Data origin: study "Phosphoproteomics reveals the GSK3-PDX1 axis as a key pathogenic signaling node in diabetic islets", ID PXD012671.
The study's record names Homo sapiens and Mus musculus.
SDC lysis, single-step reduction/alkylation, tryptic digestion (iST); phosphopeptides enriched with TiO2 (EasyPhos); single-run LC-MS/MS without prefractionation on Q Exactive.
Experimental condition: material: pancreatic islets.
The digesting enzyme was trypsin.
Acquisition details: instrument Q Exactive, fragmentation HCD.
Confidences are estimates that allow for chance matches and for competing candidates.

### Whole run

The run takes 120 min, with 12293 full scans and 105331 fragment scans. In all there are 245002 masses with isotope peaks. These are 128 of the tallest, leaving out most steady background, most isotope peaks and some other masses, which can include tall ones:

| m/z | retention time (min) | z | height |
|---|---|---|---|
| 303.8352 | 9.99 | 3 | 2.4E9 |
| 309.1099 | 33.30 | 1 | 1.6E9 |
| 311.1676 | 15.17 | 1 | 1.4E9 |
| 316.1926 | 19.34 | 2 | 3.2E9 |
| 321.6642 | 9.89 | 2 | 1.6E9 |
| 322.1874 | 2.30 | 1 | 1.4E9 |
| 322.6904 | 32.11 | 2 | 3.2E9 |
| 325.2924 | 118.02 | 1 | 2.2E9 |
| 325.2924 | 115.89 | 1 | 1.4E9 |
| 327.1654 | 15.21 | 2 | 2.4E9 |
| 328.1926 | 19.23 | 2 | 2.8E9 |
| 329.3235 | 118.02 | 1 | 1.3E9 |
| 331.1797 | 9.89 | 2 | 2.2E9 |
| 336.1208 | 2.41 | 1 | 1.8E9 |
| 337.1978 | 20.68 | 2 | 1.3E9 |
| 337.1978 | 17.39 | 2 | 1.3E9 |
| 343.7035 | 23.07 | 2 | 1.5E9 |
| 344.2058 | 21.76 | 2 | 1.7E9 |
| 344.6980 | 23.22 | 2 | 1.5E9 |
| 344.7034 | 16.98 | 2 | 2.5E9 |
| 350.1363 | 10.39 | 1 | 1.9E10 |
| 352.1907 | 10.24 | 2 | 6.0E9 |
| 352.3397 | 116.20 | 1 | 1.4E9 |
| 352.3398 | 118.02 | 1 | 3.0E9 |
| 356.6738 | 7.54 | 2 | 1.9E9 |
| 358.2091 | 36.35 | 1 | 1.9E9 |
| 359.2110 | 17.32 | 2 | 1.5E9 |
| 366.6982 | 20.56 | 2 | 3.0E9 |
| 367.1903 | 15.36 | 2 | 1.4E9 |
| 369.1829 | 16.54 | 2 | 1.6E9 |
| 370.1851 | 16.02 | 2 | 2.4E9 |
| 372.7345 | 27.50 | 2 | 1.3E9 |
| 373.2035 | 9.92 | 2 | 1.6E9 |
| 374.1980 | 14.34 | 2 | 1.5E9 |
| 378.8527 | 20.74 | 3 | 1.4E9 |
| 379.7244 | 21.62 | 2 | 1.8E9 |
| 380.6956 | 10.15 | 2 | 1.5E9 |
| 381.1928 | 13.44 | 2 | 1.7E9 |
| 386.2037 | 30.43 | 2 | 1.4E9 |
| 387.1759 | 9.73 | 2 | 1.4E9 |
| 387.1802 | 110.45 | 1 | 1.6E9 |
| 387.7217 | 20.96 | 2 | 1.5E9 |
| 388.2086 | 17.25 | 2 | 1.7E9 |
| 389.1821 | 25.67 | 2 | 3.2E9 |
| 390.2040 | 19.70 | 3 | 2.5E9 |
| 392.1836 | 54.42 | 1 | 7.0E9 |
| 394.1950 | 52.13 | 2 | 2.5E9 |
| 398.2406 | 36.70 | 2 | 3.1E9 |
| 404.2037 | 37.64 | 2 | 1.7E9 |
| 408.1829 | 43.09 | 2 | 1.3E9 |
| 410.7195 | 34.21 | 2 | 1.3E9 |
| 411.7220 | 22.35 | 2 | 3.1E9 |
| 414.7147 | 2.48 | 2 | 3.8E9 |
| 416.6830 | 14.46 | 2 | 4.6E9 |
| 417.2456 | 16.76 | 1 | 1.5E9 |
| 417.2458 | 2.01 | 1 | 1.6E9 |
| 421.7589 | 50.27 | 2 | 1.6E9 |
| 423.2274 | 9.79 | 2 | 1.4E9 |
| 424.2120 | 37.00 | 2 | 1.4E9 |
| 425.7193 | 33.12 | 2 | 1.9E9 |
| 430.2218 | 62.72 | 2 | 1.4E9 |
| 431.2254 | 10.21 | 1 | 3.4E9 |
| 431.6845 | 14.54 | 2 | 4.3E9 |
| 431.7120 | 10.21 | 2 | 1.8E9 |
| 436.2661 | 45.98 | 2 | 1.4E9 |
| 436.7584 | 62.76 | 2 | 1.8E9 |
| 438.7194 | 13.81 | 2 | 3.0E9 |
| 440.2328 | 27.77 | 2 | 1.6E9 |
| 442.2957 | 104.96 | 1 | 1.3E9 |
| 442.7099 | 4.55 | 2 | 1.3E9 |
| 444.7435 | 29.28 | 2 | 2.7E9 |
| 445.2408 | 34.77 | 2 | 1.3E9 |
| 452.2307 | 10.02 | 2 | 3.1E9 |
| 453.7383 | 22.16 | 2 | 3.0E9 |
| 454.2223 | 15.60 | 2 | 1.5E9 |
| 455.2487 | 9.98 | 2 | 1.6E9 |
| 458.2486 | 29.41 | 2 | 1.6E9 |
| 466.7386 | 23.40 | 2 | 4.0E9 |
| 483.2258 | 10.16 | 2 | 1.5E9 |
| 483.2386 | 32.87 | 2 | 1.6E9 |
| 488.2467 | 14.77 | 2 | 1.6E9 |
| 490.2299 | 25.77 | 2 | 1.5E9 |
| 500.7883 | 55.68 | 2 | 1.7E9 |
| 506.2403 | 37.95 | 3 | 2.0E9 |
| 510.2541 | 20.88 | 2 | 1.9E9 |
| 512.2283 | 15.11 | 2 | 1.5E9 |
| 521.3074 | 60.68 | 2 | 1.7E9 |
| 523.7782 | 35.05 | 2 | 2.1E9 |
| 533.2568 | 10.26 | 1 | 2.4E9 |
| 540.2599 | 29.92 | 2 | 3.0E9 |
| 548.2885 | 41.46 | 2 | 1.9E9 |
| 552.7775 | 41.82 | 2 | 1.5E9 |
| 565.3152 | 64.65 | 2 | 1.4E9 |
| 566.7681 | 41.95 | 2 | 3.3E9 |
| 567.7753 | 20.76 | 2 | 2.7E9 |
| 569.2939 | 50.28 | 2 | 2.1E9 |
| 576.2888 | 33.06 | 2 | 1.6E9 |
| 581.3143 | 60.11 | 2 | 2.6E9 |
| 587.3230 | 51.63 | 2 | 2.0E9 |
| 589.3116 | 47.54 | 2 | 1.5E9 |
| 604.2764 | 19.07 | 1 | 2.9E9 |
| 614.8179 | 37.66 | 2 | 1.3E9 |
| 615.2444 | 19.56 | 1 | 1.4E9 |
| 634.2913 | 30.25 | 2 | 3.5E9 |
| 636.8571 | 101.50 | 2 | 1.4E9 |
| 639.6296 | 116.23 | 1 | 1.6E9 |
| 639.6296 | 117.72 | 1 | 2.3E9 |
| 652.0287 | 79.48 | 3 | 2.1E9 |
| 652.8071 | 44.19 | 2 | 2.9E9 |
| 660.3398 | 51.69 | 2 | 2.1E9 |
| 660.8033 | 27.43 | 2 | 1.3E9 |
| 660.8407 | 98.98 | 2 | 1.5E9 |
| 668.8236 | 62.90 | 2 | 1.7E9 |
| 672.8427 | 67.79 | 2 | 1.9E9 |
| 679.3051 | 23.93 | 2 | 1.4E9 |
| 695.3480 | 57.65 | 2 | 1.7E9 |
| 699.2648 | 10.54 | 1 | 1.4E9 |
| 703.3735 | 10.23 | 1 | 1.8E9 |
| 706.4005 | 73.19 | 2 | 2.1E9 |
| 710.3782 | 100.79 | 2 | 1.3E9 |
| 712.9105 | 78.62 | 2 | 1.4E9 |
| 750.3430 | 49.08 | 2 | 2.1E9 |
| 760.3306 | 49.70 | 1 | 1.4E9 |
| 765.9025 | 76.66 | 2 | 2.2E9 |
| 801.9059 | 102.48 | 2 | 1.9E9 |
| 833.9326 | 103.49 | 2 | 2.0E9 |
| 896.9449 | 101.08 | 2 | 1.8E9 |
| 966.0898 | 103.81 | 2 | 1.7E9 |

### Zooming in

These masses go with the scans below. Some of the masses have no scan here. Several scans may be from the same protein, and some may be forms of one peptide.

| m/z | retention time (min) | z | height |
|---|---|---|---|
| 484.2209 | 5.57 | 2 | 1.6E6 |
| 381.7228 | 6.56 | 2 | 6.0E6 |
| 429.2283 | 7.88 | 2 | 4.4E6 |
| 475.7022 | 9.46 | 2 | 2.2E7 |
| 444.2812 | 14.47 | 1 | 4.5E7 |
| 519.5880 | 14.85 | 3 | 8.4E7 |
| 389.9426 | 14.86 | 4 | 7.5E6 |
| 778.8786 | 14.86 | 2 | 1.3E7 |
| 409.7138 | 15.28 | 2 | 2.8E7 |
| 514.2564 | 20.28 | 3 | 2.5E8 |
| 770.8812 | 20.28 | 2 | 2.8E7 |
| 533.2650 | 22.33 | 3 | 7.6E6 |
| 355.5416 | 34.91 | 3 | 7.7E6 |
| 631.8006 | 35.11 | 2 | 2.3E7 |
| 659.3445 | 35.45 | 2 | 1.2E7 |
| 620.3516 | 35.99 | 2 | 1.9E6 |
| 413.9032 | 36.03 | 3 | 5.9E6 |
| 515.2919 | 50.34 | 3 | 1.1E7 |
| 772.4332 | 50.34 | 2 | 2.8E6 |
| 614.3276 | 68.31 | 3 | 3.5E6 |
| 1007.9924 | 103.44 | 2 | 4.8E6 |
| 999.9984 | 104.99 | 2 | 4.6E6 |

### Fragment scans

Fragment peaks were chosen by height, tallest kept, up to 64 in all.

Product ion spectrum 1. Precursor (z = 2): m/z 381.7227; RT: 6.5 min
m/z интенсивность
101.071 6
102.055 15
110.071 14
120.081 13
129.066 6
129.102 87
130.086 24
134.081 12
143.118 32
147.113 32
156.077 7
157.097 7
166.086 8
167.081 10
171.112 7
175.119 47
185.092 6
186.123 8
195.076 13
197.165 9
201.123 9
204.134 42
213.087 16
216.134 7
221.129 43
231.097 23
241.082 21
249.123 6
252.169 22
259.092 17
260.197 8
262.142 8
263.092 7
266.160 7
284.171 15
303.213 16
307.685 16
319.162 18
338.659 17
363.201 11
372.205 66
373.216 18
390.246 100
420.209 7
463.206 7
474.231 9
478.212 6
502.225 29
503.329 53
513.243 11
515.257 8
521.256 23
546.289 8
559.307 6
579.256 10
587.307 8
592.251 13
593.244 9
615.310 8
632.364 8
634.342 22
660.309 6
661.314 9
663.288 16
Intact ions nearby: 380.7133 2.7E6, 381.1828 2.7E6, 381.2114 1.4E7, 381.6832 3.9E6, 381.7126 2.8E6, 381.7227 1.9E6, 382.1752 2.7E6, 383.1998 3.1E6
Ions assigned: y1 +K 147.113, y2 +G 204.134, y3 +D 319.162, y4 +T 420.209, y5 +T 521.256, y6 +L 634.342, b5 559.307, y1-H2O 129.102, y1-NH3 130.086, y2-H2O 186.123
ID: KLTTDGK - confident, 99%
Source protein: La-related protein 7 (LARP7, Q4G0J3)

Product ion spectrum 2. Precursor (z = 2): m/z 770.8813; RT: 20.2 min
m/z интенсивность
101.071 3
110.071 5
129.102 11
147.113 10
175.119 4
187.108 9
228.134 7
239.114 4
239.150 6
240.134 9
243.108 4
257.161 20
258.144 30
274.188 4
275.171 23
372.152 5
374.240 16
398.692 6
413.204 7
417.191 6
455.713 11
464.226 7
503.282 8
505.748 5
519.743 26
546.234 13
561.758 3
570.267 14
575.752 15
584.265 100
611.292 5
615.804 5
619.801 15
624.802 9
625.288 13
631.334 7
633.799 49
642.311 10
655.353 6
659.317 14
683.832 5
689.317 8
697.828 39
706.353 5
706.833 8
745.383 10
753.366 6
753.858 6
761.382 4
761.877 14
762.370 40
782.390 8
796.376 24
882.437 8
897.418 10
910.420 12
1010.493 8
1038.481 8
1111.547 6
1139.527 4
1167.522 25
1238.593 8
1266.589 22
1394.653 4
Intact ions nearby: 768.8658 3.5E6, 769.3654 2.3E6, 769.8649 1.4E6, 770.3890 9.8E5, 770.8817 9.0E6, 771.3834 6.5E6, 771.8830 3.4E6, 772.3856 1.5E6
Ions assigned: y1 +K 147.113, y2 +Q 275.171, y3 +V 374.240, y4 +E 503.282, y6 +NQ 745.383, y7 +H 882.437, b3 +RME 417.191, b4 +E 546.234, b5 +L 659.317, b6 +H 796.376, b6++ 398.692, b7 +N 910.420, b7++ 455.713, b8 +Q 1038.481, b8++ 519.743, b9 +E 1167.522, b9++ 584.265, b10 +V 1266.589, b10++ 633.799, b11 +Q 1394.653, b11++ 697.828, y1-H2O 129.102, y2-H2O 257.161, y2-NH3 258.144, b9-NH3++ 575.752, b10-NH3++ 625.288, b11-NH3++ 689.317, a9 1139.527, a10 1238.593, precursor-H2O++ 761.877, precursor-NH3++ 762.370, int. VQ 228.134, int. NQ 243.108, int. NQE 372.152, Imm-Q 101.071, Imm-H 110.071
ID: RMEELHNQEVQK - confident, 99%
Source protein: Non-POU domain-containing octamer-binding protein (NONO, Q15233)

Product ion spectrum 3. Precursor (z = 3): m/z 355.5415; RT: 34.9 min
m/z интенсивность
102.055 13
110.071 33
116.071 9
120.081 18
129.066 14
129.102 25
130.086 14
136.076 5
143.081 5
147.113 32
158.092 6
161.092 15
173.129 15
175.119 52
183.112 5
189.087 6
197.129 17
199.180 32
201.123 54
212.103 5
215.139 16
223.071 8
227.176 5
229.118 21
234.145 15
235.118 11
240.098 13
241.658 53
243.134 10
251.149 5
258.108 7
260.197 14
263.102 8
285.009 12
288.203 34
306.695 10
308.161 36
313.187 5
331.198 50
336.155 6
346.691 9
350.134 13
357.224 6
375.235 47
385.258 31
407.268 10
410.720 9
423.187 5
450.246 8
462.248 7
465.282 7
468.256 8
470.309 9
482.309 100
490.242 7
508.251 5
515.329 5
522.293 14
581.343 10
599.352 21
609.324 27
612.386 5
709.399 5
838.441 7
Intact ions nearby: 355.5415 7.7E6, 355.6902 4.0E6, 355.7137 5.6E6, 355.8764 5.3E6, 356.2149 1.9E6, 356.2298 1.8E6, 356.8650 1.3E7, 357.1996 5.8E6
Ions assigned: y1 +K 147.113, y2 +S 234.145, y3 +P 331.198, y4 +H 468.256, y5 +I 581.343, y6 +Q 709.399, y7 +E 838.441, b2 +LI 227.176, y1-H2O 129.102, y1-NH3 130.086, y3-H2O 313.187, y4-H2O 450.246, y6-NH3++ 346.691, y7-H2O++ 410.720, a2 199.180, int. EQIH 508.251, Imm-E 102.055, Imm-H 110.071
ID: LIEQIHPSK - confident, 99%
Source protein: Serine/threonine-protein phosphatase 6 regulatory subunit 1 (PPP6R1, Q9UPN7)

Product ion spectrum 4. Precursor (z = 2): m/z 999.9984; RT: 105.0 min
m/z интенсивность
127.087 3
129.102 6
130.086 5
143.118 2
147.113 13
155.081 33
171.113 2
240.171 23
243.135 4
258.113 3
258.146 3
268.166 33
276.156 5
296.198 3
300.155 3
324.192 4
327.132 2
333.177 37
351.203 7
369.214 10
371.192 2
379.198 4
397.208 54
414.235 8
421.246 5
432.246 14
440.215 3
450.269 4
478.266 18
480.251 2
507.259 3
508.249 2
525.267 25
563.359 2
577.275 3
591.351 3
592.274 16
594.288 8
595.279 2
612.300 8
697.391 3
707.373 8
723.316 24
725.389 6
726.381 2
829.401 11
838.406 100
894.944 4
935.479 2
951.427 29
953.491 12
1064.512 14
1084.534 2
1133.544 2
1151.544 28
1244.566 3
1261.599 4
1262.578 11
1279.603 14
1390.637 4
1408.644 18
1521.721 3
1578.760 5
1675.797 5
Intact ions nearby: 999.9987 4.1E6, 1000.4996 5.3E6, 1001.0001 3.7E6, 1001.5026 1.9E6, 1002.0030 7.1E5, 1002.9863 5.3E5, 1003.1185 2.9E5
Ions assigned: y1 +K 147.113, y2 +E 276.156, y3 +G 333.177, y4 +V 432.246, y5 +C[Carbamidomethyl] 592.274, y6 +M 723.316, y8 +LD 951.427, y9 +L 1064.512, y10 +S 1151.544, y11 +Q 1279.603, y12 +E 1408.644, y13 +L 1521.721, y14 +G 1578.760, y15 +P 1675.797, y15++ 838.406, y16++ +I 894.944, b3 +[Gln->pyro-Glu]-QVI 324.192, b4 +P 421.246, b5 +G 478.266, b6 +L 591.351, b9 +EQS 935.479, y1-H2O 129.102, y1-NH3 130.086, y2-H2O 258.146, y4-H2O 414.235, y11-H2O 1261.599, y11-NH3 1262.578, y12-H2O 1390.637, y15-H2O++ 829.401, a3 296.198, a5 450.269, a6 563.359, int. PG-CO 127.087, int. GL-CO 143.118, int. PG 155.081, int. GL 171.113, int. LE 243.135, int. IPG 268.166, int. GLE 300.155, int. LEQ 371.192, int. PGLE 397.208, int. PGLEQ 525.267, int. PGLEQS 612.300
ID: [Gln->pyro-Glu]-QVIPGLEQSLLDMC[Carbamidomethyl]VGEK - confident, 99%
Source protein: Peptidyl-prolyl cis-trans isomerase FKBP11 (FKBP11, Q9NYL4)

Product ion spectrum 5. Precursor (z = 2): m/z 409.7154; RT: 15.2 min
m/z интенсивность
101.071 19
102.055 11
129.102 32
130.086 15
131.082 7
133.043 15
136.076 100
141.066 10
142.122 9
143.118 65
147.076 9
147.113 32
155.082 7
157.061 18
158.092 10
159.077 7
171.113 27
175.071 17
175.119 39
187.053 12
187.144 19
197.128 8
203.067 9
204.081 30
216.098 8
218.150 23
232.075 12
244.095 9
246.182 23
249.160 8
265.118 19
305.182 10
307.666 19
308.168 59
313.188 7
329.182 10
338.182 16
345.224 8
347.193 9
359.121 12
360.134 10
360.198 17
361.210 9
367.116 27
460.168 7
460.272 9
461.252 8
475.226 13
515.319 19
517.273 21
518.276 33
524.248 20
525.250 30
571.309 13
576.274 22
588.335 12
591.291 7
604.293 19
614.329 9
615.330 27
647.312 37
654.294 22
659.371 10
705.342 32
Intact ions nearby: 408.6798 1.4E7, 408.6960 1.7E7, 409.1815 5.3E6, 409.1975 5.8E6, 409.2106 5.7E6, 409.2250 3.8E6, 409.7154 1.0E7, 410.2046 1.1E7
Ions assigned: y1 +K 147.113, y2 +V 246.182, y3 +D 361.210, y5 +NE 604.293, y6 +T 705.342, b3 +LTN 329.182, y1-H2O 129.102, y1-NH3 130.086, b2-H2O 197.128, a2 187.144, Imm-E 102.055
ID: LTNEDVK - probable, 85%
Source protein: CDKN2A-interacting protein (CDKN2AIP, Q9NXV6)

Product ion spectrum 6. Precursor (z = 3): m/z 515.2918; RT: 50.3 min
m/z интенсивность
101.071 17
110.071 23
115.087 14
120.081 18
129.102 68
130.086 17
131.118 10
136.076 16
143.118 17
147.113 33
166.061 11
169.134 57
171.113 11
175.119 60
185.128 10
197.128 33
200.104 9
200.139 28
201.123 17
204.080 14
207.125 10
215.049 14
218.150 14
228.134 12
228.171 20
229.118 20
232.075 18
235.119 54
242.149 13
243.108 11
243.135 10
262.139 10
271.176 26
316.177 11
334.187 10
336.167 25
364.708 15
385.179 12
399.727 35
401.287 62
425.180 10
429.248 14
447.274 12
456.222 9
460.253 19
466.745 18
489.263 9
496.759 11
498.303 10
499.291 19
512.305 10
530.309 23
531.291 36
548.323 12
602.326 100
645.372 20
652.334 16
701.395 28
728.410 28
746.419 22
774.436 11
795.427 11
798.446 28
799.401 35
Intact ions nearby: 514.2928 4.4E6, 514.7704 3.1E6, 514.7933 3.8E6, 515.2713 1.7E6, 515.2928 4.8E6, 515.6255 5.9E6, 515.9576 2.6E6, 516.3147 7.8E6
Ions assigned: y1 +K 147.113, y2 +A 218.150, y4 +NQ 460.253, y5 +A 531.291, y6 +A 602.326, y7 +V 701.395, y8 +P 798.446, y8++ 399.727, b3 +TPH 336.167, b6 +PVL 645.372, b7 +T 746.419, y1-H2O 129.102, y1-NH3 130.086, y2-H2O 200.139, y2-NH3 201.123, b7-H2O 728.410, b7-H2O++ 364.708, a2 171.113, int. VAA 242.149, int. HPV 334.187, int. HPVL 447.274, Imm-Q 101.071, Imm-H 110.071
ID: TPHPVLTPVAANQAK - confident, 99%
Source protein: Nuclear pore complex protein Nup214 (NUP214, P35658)

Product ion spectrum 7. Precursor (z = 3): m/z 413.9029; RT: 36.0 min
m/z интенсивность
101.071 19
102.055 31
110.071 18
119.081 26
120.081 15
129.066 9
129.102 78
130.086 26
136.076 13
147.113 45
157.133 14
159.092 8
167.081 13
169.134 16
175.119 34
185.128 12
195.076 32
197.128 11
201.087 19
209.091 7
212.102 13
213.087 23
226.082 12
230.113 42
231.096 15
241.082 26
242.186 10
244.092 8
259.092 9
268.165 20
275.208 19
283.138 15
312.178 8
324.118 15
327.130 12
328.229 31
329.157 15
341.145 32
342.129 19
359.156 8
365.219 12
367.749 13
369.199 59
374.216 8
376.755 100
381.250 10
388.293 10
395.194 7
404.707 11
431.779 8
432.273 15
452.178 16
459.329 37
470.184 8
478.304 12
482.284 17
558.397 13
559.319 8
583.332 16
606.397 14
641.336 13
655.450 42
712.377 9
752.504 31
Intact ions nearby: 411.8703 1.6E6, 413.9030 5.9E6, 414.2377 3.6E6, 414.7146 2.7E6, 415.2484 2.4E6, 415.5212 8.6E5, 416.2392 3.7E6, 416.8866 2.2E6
Ions assigned: y1 +K 147.113, y2 +K 275.208, y3 +L 388.293, y4 +A 459.329, y5 +V 558.397, y6 +P 655.450, y6++ 328.229, y7 +P 752.504, y7++ 376.755, b2 +EE 259.092, y1-H2O 129.102, y1-NH3 130.086, y8-NH3++ 432.273, b2-H2O 241.082, b3-H2O 342.129, b4-H2O 470.184, a1 102.055, a2 231.096, int. PVA 268.165, int. ETQ-H2O 341.145, int. ETQ 359.156, int. PPVA 365.219, int. PVAL 381.250, int. PPVAL 478.304, int. PPVALK 606.397, Imm-Q 101.071
ID: EETQPPVALKK - confident, 99%
Source protein: SERPINE1 mRNA-binding protein 1 (SERBP1, Q8NC51)

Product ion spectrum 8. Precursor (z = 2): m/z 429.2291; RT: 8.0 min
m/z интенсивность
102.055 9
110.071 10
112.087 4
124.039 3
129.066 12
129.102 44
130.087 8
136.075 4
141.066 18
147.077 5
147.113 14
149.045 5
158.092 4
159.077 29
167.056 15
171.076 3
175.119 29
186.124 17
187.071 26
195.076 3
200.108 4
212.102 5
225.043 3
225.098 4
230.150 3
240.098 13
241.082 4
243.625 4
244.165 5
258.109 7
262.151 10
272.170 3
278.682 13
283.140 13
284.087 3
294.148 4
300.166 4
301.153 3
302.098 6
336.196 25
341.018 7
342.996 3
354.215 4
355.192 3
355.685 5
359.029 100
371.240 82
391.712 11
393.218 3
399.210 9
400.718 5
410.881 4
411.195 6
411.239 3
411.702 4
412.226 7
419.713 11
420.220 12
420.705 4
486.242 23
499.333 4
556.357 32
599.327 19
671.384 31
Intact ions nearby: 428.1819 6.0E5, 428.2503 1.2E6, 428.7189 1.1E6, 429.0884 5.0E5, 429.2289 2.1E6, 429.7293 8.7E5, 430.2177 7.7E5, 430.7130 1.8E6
Ions assigned: y1 +R 175.119, y3 +PV 371.240, y4 +K 499.333, y5 +G 556.357, y5++ 278.682, y6 +D 671.384, y6++ 336.196, y7++ +E 400.718, b2 +GE 187.071, b3 +D 302.098, y1-NH3 158.092, y3-NH3 354.215, y7-H2O++ 391.712, b3-H2O 284.087, a2 159.077, precursor-H2O++ 420.220, int. GK 186.124, int. DGK 301.153, Imm-E 102.055, Imm-R-NH3 112.087
ID: GEDGKPVR - confident, 99%
Source protein: Inverted formin-2 (INF2, Q27J81)

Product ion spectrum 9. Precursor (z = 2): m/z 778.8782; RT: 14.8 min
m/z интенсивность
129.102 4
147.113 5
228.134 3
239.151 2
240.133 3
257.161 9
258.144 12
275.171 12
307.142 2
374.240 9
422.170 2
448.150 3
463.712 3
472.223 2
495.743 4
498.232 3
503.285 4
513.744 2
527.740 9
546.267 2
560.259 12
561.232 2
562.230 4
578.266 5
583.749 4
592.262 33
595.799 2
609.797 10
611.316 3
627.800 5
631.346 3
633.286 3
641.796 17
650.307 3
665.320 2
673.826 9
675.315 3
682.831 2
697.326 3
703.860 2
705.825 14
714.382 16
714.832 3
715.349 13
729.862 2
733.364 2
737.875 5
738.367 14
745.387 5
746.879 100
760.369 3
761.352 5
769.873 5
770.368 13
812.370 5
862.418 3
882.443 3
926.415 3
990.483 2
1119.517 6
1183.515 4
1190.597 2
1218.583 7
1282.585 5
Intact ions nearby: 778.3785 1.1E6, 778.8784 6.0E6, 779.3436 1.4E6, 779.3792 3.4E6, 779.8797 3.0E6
Compared with scan 2, this peptide measures about 15.99 Da heavier. The peaks in common include scan 2's y1, y2, y3, y4, y6 and y7. Shifted by that mass, divided by the ion's charge: scan 2's b4 to 562.230, b5 to 675.315, b6 to 812.370, b7 to 926.415, b7++ to 463.712.
Ions assigned: y1 +K 147.113, y2 +Q 275.171, y3 +V 374.240, y4 +E 503.285, y5 +Q 631.346, y6 +N 745.387, y7 +H 882.443, b4 562.230, b5 +L 675.315, b6 +H 812.370, b7 +N 926.415, b7++ 463.712, b8++ +Q 527.740, b9 +E 1183.515, b9++ 592.262, b10 +V 1282.585, b10++ 641.796, b11++ +Q 705.825, y1-H2O 129.102, y2-H2O 257.161, y2-NH3 258.144, b4-CH4SO 498.232, b5-CH4SO 611.316, b7-CH4SO 862.418, b9-CH4SO 1119.517, b9-NH3++ 583.749, b10-CH4SO 1218.583, b10-NH3++ 633.286, precursor-CH4SO++ 746.879, precursor-H2O++ 769.873, precursor-NH3++ 770.368
ID: RM[Oxidation]EELHNQEVQK - confident, 99%
Source protein: Non-POU domain-containing octamer-binding protein (NONO, Q15233)

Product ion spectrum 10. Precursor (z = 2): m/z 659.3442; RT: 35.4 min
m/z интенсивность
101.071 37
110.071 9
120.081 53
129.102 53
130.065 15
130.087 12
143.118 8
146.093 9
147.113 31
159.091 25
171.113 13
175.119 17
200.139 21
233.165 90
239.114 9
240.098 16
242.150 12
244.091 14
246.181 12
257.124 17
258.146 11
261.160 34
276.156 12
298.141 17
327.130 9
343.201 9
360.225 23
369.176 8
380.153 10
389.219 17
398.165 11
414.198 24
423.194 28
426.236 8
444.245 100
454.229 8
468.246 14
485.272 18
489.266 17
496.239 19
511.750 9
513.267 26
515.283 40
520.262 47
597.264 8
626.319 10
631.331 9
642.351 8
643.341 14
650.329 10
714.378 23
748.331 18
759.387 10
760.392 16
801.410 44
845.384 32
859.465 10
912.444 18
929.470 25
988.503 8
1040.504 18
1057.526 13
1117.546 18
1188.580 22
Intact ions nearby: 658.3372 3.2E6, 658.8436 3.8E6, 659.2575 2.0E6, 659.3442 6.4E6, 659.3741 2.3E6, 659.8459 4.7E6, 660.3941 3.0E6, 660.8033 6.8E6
Ions assigned: y1 +K 147.113, y2 +E 276.156, y4 +PA 444.245, y5 +A 515.283, y6 +Q 643.341, y7 +A 714.378, y8 +S 801.410, y9 +Q 929.470, y10 +Q 1057.526, b2 +FL 261.160, b3 +Q 389.219, y1-H2O 129.102, y1-NH3 130.087, y2-H2O 258.146, y4-H2O 426.236, y6-NH3 626.319, y9-NH3 912.444, y10-NH3 1040.504, y10-H2O++ 520.262, a2 233.165, int. LQ 242.150, int. QQ 257.124, int. PAE 298.141, int. APAE 369.176, Imm-Q 101.071, Imm-F 120.081
ID: FLQQSAQAPAEK - confident, 99%
Source protein: Receptor-type tyrosine-protein phosphatase H (PTPRH, Q9HD43)

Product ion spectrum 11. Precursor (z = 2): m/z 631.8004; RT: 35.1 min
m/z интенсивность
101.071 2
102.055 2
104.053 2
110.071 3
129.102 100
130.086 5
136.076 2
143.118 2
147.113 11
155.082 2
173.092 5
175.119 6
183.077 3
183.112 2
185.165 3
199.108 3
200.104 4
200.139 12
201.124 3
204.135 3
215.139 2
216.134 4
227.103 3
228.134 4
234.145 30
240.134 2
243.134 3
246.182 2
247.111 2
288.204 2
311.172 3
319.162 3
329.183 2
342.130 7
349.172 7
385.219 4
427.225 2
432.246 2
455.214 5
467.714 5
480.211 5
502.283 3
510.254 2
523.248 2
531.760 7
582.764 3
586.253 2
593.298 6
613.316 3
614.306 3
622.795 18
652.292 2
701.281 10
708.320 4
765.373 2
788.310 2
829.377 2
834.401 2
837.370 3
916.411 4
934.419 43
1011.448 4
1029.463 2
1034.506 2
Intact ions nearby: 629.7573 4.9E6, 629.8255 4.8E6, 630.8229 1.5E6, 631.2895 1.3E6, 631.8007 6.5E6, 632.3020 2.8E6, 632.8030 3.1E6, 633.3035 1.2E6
Ions assigned: y1 +K 147.113, y2 +S 234.145, y3 +D 349.172, y4 +M 480.211, y5 +L 593.298, y6 +D 708.320, y7 +E 837.370, y8 +P 934.419, y8++ 467.714, y9++ +K 531.760, b3 +EAK 329.183, b9 1029.463, y1-H2O 129.102, y1-NH3 130.086, y2-H2O 216.134, y8-H2O 916.411, y9-NH3++ 523.248, b2-H2O 183.077, b3-H2O 311.172, b6-H2O 652.292, b7-H2O 765.373, b9-H2O 1011.448, a1 102.055, a2 173.092, precursor-H2O++ 622.795, int. PE-CO 199.108, int. AK 200.139, int. PE 227.103, int. PED 342.130, int. PEDL 455.214, int. PEDLM 586.253, int. PEDLMD 701.281, Imm-M 104.053
ID: EAKPEDLMDSK - likely, 75% or EAKPDELMDSK - unlikely, 20%
Different peptides fit this precursor.
Source protein: Vesicle-associated membrane protein-associated protein B/C (VAPB, O95292), if the peptide is right

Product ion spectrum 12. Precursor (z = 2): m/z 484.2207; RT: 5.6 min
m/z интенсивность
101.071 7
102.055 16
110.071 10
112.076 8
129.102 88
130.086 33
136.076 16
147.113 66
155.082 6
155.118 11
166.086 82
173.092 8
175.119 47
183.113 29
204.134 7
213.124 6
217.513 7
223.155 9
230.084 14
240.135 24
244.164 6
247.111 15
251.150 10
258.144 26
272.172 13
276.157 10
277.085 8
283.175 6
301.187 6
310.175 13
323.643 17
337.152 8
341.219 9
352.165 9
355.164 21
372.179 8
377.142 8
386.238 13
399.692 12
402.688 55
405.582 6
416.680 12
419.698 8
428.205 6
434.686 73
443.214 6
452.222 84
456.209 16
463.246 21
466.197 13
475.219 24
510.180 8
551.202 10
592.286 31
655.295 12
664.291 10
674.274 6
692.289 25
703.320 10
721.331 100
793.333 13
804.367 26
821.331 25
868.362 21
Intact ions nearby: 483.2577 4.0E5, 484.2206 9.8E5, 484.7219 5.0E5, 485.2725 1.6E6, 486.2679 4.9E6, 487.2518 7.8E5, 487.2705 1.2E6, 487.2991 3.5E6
Ions assigned: y1 +R 175.119, y3 +C[Carbamidomethyl]K 463.246, y4 +E 592.286, y5 +E 721.331, y6 +M[Oxidation] 868.362, y6++ 434.686, b2 +VM[Oxidation] 247.111, y5-H2O 703.320, y5-H2O++ 352.165, y6-CH4SO 804.367, y6-CH4SO++ 402.688, b2-CH4SO 183.113, precursor-CH4SO++ 452.222, precursor-H2O++ 475.219, Imm-E 102.055
ID: VM[Oxidation]EEC[Carbamidomethyl]KR - confident, 99%
Source protein: Vesicle-associated membrane protein-associated protein B/C (VAPB, O95292)

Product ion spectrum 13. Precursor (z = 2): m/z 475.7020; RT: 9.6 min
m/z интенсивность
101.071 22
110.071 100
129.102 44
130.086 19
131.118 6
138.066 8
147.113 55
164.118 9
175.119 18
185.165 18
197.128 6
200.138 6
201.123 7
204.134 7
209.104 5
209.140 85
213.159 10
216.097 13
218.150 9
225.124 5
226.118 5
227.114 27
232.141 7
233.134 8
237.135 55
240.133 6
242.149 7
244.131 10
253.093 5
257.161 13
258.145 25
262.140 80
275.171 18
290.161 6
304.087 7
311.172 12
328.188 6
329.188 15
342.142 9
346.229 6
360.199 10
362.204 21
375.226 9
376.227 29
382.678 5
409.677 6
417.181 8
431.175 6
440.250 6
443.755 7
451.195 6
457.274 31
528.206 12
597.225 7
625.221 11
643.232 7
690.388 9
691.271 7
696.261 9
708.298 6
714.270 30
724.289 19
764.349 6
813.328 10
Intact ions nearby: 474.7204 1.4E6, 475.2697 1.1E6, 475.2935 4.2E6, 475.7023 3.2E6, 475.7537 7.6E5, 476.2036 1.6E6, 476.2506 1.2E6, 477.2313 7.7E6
Ions assigned: y2 +HA 227.114, y3 +D 342.142, y5 +GE 528.206, y6 +D 643.232, y7 +A 714.270, y8 +V 813.328, b2 +HV 237.135, b7 724.289, b8++ +H 431.175, y2-H2O 209.104, y6-H2O 625.221, y7-H2O 696.261, b3-H2O 290.161, a2 209.140, Imm-H 110.071
ID: HVADGEDHA - confident, 99%
Source protein: Lysosomal acid phosphatase (ACP2, P11117)

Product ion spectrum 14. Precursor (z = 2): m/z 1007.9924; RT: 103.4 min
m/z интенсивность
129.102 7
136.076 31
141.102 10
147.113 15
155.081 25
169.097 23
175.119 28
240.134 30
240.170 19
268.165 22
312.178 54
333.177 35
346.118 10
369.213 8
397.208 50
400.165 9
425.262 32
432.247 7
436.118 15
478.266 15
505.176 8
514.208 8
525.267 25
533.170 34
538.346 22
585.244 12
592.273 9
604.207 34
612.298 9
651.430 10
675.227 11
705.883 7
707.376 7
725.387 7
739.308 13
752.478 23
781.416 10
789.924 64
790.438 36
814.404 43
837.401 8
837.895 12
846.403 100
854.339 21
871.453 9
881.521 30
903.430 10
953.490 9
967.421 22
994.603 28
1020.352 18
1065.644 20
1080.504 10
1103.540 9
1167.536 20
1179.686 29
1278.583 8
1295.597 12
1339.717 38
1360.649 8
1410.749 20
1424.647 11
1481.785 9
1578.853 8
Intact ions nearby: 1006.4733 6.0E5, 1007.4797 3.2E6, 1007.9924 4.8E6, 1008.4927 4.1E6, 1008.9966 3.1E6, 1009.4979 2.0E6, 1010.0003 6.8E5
Compared with scan 4, this peptide measures about 15.99 Da heavier. Recurring here: scan 4's b5, y1, y3, y4 and y5. Shifted by that mass: scan 4's y6 to 739.308, y8 to 967.421, y9 to 1080.504, y10 to 1167.536, y11 to 1295.597.
Ions assigned: y1 +K 147.113, y3 +GE 333.177, y4 +V 432.247, y5 +C[Carbamidomethyl] 592.273, y6 +M[Oxidation] 739.308, y7 +D 854.339, y8 +L 967.421, y9 +L 1080.504, y10 +S 1167.536, y11 +Q 1295.597, y12 +E 1424.647, y15++ +PGL 846.403, b5 478.266, y1-H2O 129.102, y8-CH4SO 903.430, y10-CH4SO 1103.540, y11-NH3 1278.583, y12-CH4SO 1360.649, y15-CH4SO++ 814.404, y15-H2O++ 837.401, y15-NH3++ 837.895, int. IPG 268.165, int. PGLE 397.208, int. PGLEQ 525.267, int. PGLEQS 612.298
ID: [Gln->pyro-Glu]-QVIPGLEQSLLDM[Oxidation]C[Carbamidomethyl]VGEK - confident, 99%
Source protein: Peptidyl-prolyl cis-trans isomerase FKBP11 (FKBP11, Q9NYL4)

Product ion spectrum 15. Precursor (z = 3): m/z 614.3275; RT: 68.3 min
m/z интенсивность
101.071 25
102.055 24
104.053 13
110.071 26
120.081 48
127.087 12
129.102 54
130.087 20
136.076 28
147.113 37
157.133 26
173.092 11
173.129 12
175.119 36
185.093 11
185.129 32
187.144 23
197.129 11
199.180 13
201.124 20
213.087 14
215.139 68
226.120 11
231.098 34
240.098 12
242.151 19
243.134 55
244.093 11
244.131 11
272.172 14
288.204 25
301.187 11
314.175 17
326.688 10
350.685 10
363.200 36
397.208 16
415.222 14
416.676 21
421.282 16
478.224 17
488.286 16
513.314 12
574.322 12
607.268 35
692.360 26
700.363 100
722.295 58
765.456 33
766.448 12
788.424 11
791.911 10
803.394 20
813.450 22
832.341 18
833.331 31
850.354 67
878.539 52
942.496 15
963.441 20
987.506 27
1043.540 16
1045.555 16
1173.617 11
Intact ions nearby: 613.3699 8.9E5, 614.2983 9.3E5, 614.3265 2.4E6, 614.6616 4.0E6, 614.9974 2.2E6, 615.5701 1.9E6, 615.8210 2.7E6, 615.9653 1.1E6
Ions assigned: y1 +R 175.119, y3 +ST 363.200, y4 +D 478.224, y5 +E 607.268, y6 +D 722.295, y7 +Q 850.354, y8 +I 963.441, y12++ 692.360, b2 +LT 215.139, b6++ 326.688, b7 +L 765.456, b8 +L 878.539, y7-H2O 832.341, y7-NH3 833.331, y7-H2O++ 416.676, b2-H2O 197.129, a2 187.144, int. PPLL 421.282, Imm-Q 101.071, Imm-E 102.055
ID: LTDKPPLLIQDEDSTR - confident, 99%
Source protein: Protein Shroom2 (SHROOM2, Q13796)

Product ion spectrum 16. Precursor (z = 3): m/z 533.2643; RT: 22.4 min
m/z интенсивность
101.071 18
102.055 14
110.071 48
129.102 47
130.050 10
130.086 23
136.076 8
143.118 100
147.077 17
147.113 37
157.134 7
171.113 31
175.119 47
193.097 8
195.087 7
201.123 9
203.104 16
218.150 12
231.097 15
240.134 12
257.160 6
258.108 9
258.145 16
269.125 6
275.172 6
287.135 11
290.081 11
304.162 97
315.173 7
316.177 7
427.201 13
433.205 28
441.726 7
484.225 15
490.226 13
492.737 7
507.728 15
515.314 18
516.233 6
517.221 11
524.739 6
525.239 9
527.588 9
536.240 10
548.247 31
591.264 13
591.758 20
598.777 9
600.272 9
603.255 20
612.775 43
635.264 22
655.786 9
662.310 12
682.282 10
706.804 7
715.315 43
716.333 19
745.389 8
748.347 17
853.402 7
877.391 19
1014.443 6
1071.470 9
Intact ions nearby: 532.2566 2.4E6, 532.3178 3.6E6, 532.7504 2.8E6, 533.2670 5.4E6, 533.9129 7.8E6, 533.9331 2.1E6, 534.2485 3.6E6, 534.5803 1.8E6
Ions assigned: y1 +K 147.113, y2 +Q 275.172, y5++ +QEV 316.177, y6 +N 745.389, y7++ +H 441.726, b4 603.255, b5 +L 716.333, b6 +H 853.402, b6++ 427.201, b7++ +N 484.225, b8++ +Q 548.247, b9++ +E 612.775, b10++ +V 662.310, y1-H2O 129.102, y1-NH3 130.086, y2-H2O 257.160, y2-NH3 258.145, precursor-NH3+++ 527.588, Imm-Q 101.071, Imm-E 102.055, Imm-H 110.071
ID: [Carbamidomethyl]-RMEELHNQEVQK - unlikely, 35% or RM[Carbamidomethyl]EELHNQEVQK - unlikely, 15% or RMEE[Carbamidomethyl]LHNQEVQK - unlikely, 10% or RME[Carbamidomethyl]ELHNQEVQK - unlikely, 5%
These differ only in where the modification sits.
Source protein: Non-POU domain-containing octamer-binding protein (NONO, Q15233), if the peptide is right

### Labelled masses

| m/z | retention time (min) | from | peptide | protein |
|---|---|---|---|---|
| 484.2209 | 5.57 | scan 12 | VM[Oxidation]EEC[Carbamidomethyl]KR | VAPB |
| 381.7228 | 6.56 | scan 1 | KLTTDGK | LARP7 |
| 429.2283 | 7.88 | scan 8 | GEDGKPVR | INF2 |
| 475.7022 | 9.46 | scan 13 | HVADGEDHA | ACP2 |
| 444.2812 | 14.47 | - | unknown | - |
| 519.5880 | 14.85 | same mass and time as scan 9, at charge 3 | RM[Oxidation]EELHNQEVQK | NONO |
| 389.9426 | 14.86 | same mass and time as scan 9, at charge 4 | RM[Oxidation]EELHNQEVQK | NONO |
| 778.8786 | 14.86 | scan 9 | RM[Oxidation]EELHNQEVQK | NONO |
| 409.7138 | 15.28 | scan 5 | LTNEDVK | CDKN2AIP |
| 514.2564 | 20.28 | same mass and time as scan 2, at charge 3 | RMEELHNQEVQK | NONO |
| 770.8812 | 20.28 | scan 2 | RMEELHNQEVQK | NONO |
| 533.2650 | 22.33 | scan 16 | [Carbamidomethyl]-RMEELHNQEVQK (only a guess) | NONO, if the peptide is right |
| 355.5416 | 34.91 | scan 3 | LIEQIHPSK | PPP6R1 |
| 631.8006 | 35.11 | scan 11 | EAKPEDLMDSK (uncertain) | VAPB, if the peptide is right |
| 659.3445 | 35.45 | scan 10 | FLQQSAQAPAEK | PTPRH |
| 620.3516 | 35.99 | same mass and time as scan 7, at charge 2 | EETQPPVALKK | SERBP1 |
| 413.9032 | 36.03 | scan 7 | EETQPPVALKK | SERBP1 |
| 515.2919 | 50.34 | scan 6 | TPHPVLTPVAANQAK | NUP214 |
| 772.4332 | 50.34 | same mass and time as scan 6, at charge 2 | TPHPVLTPVAANQAK | NUP214 |
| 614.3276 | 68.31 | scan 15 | LTDKPPLLIQDEDSTR | SHROOM2 |
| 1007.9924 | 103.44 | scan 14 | [Gln->pyro-Glu]-QVIPGLEQSLLDM[Oxidation]C[Carbamidomethyl]VGEK | FKBP11 |
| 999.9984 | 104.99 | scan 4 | [Gln->pyro-Glu]-QVIPGLEQSLLDMC[Carbamidomethyl]VGEK | FKBP11 |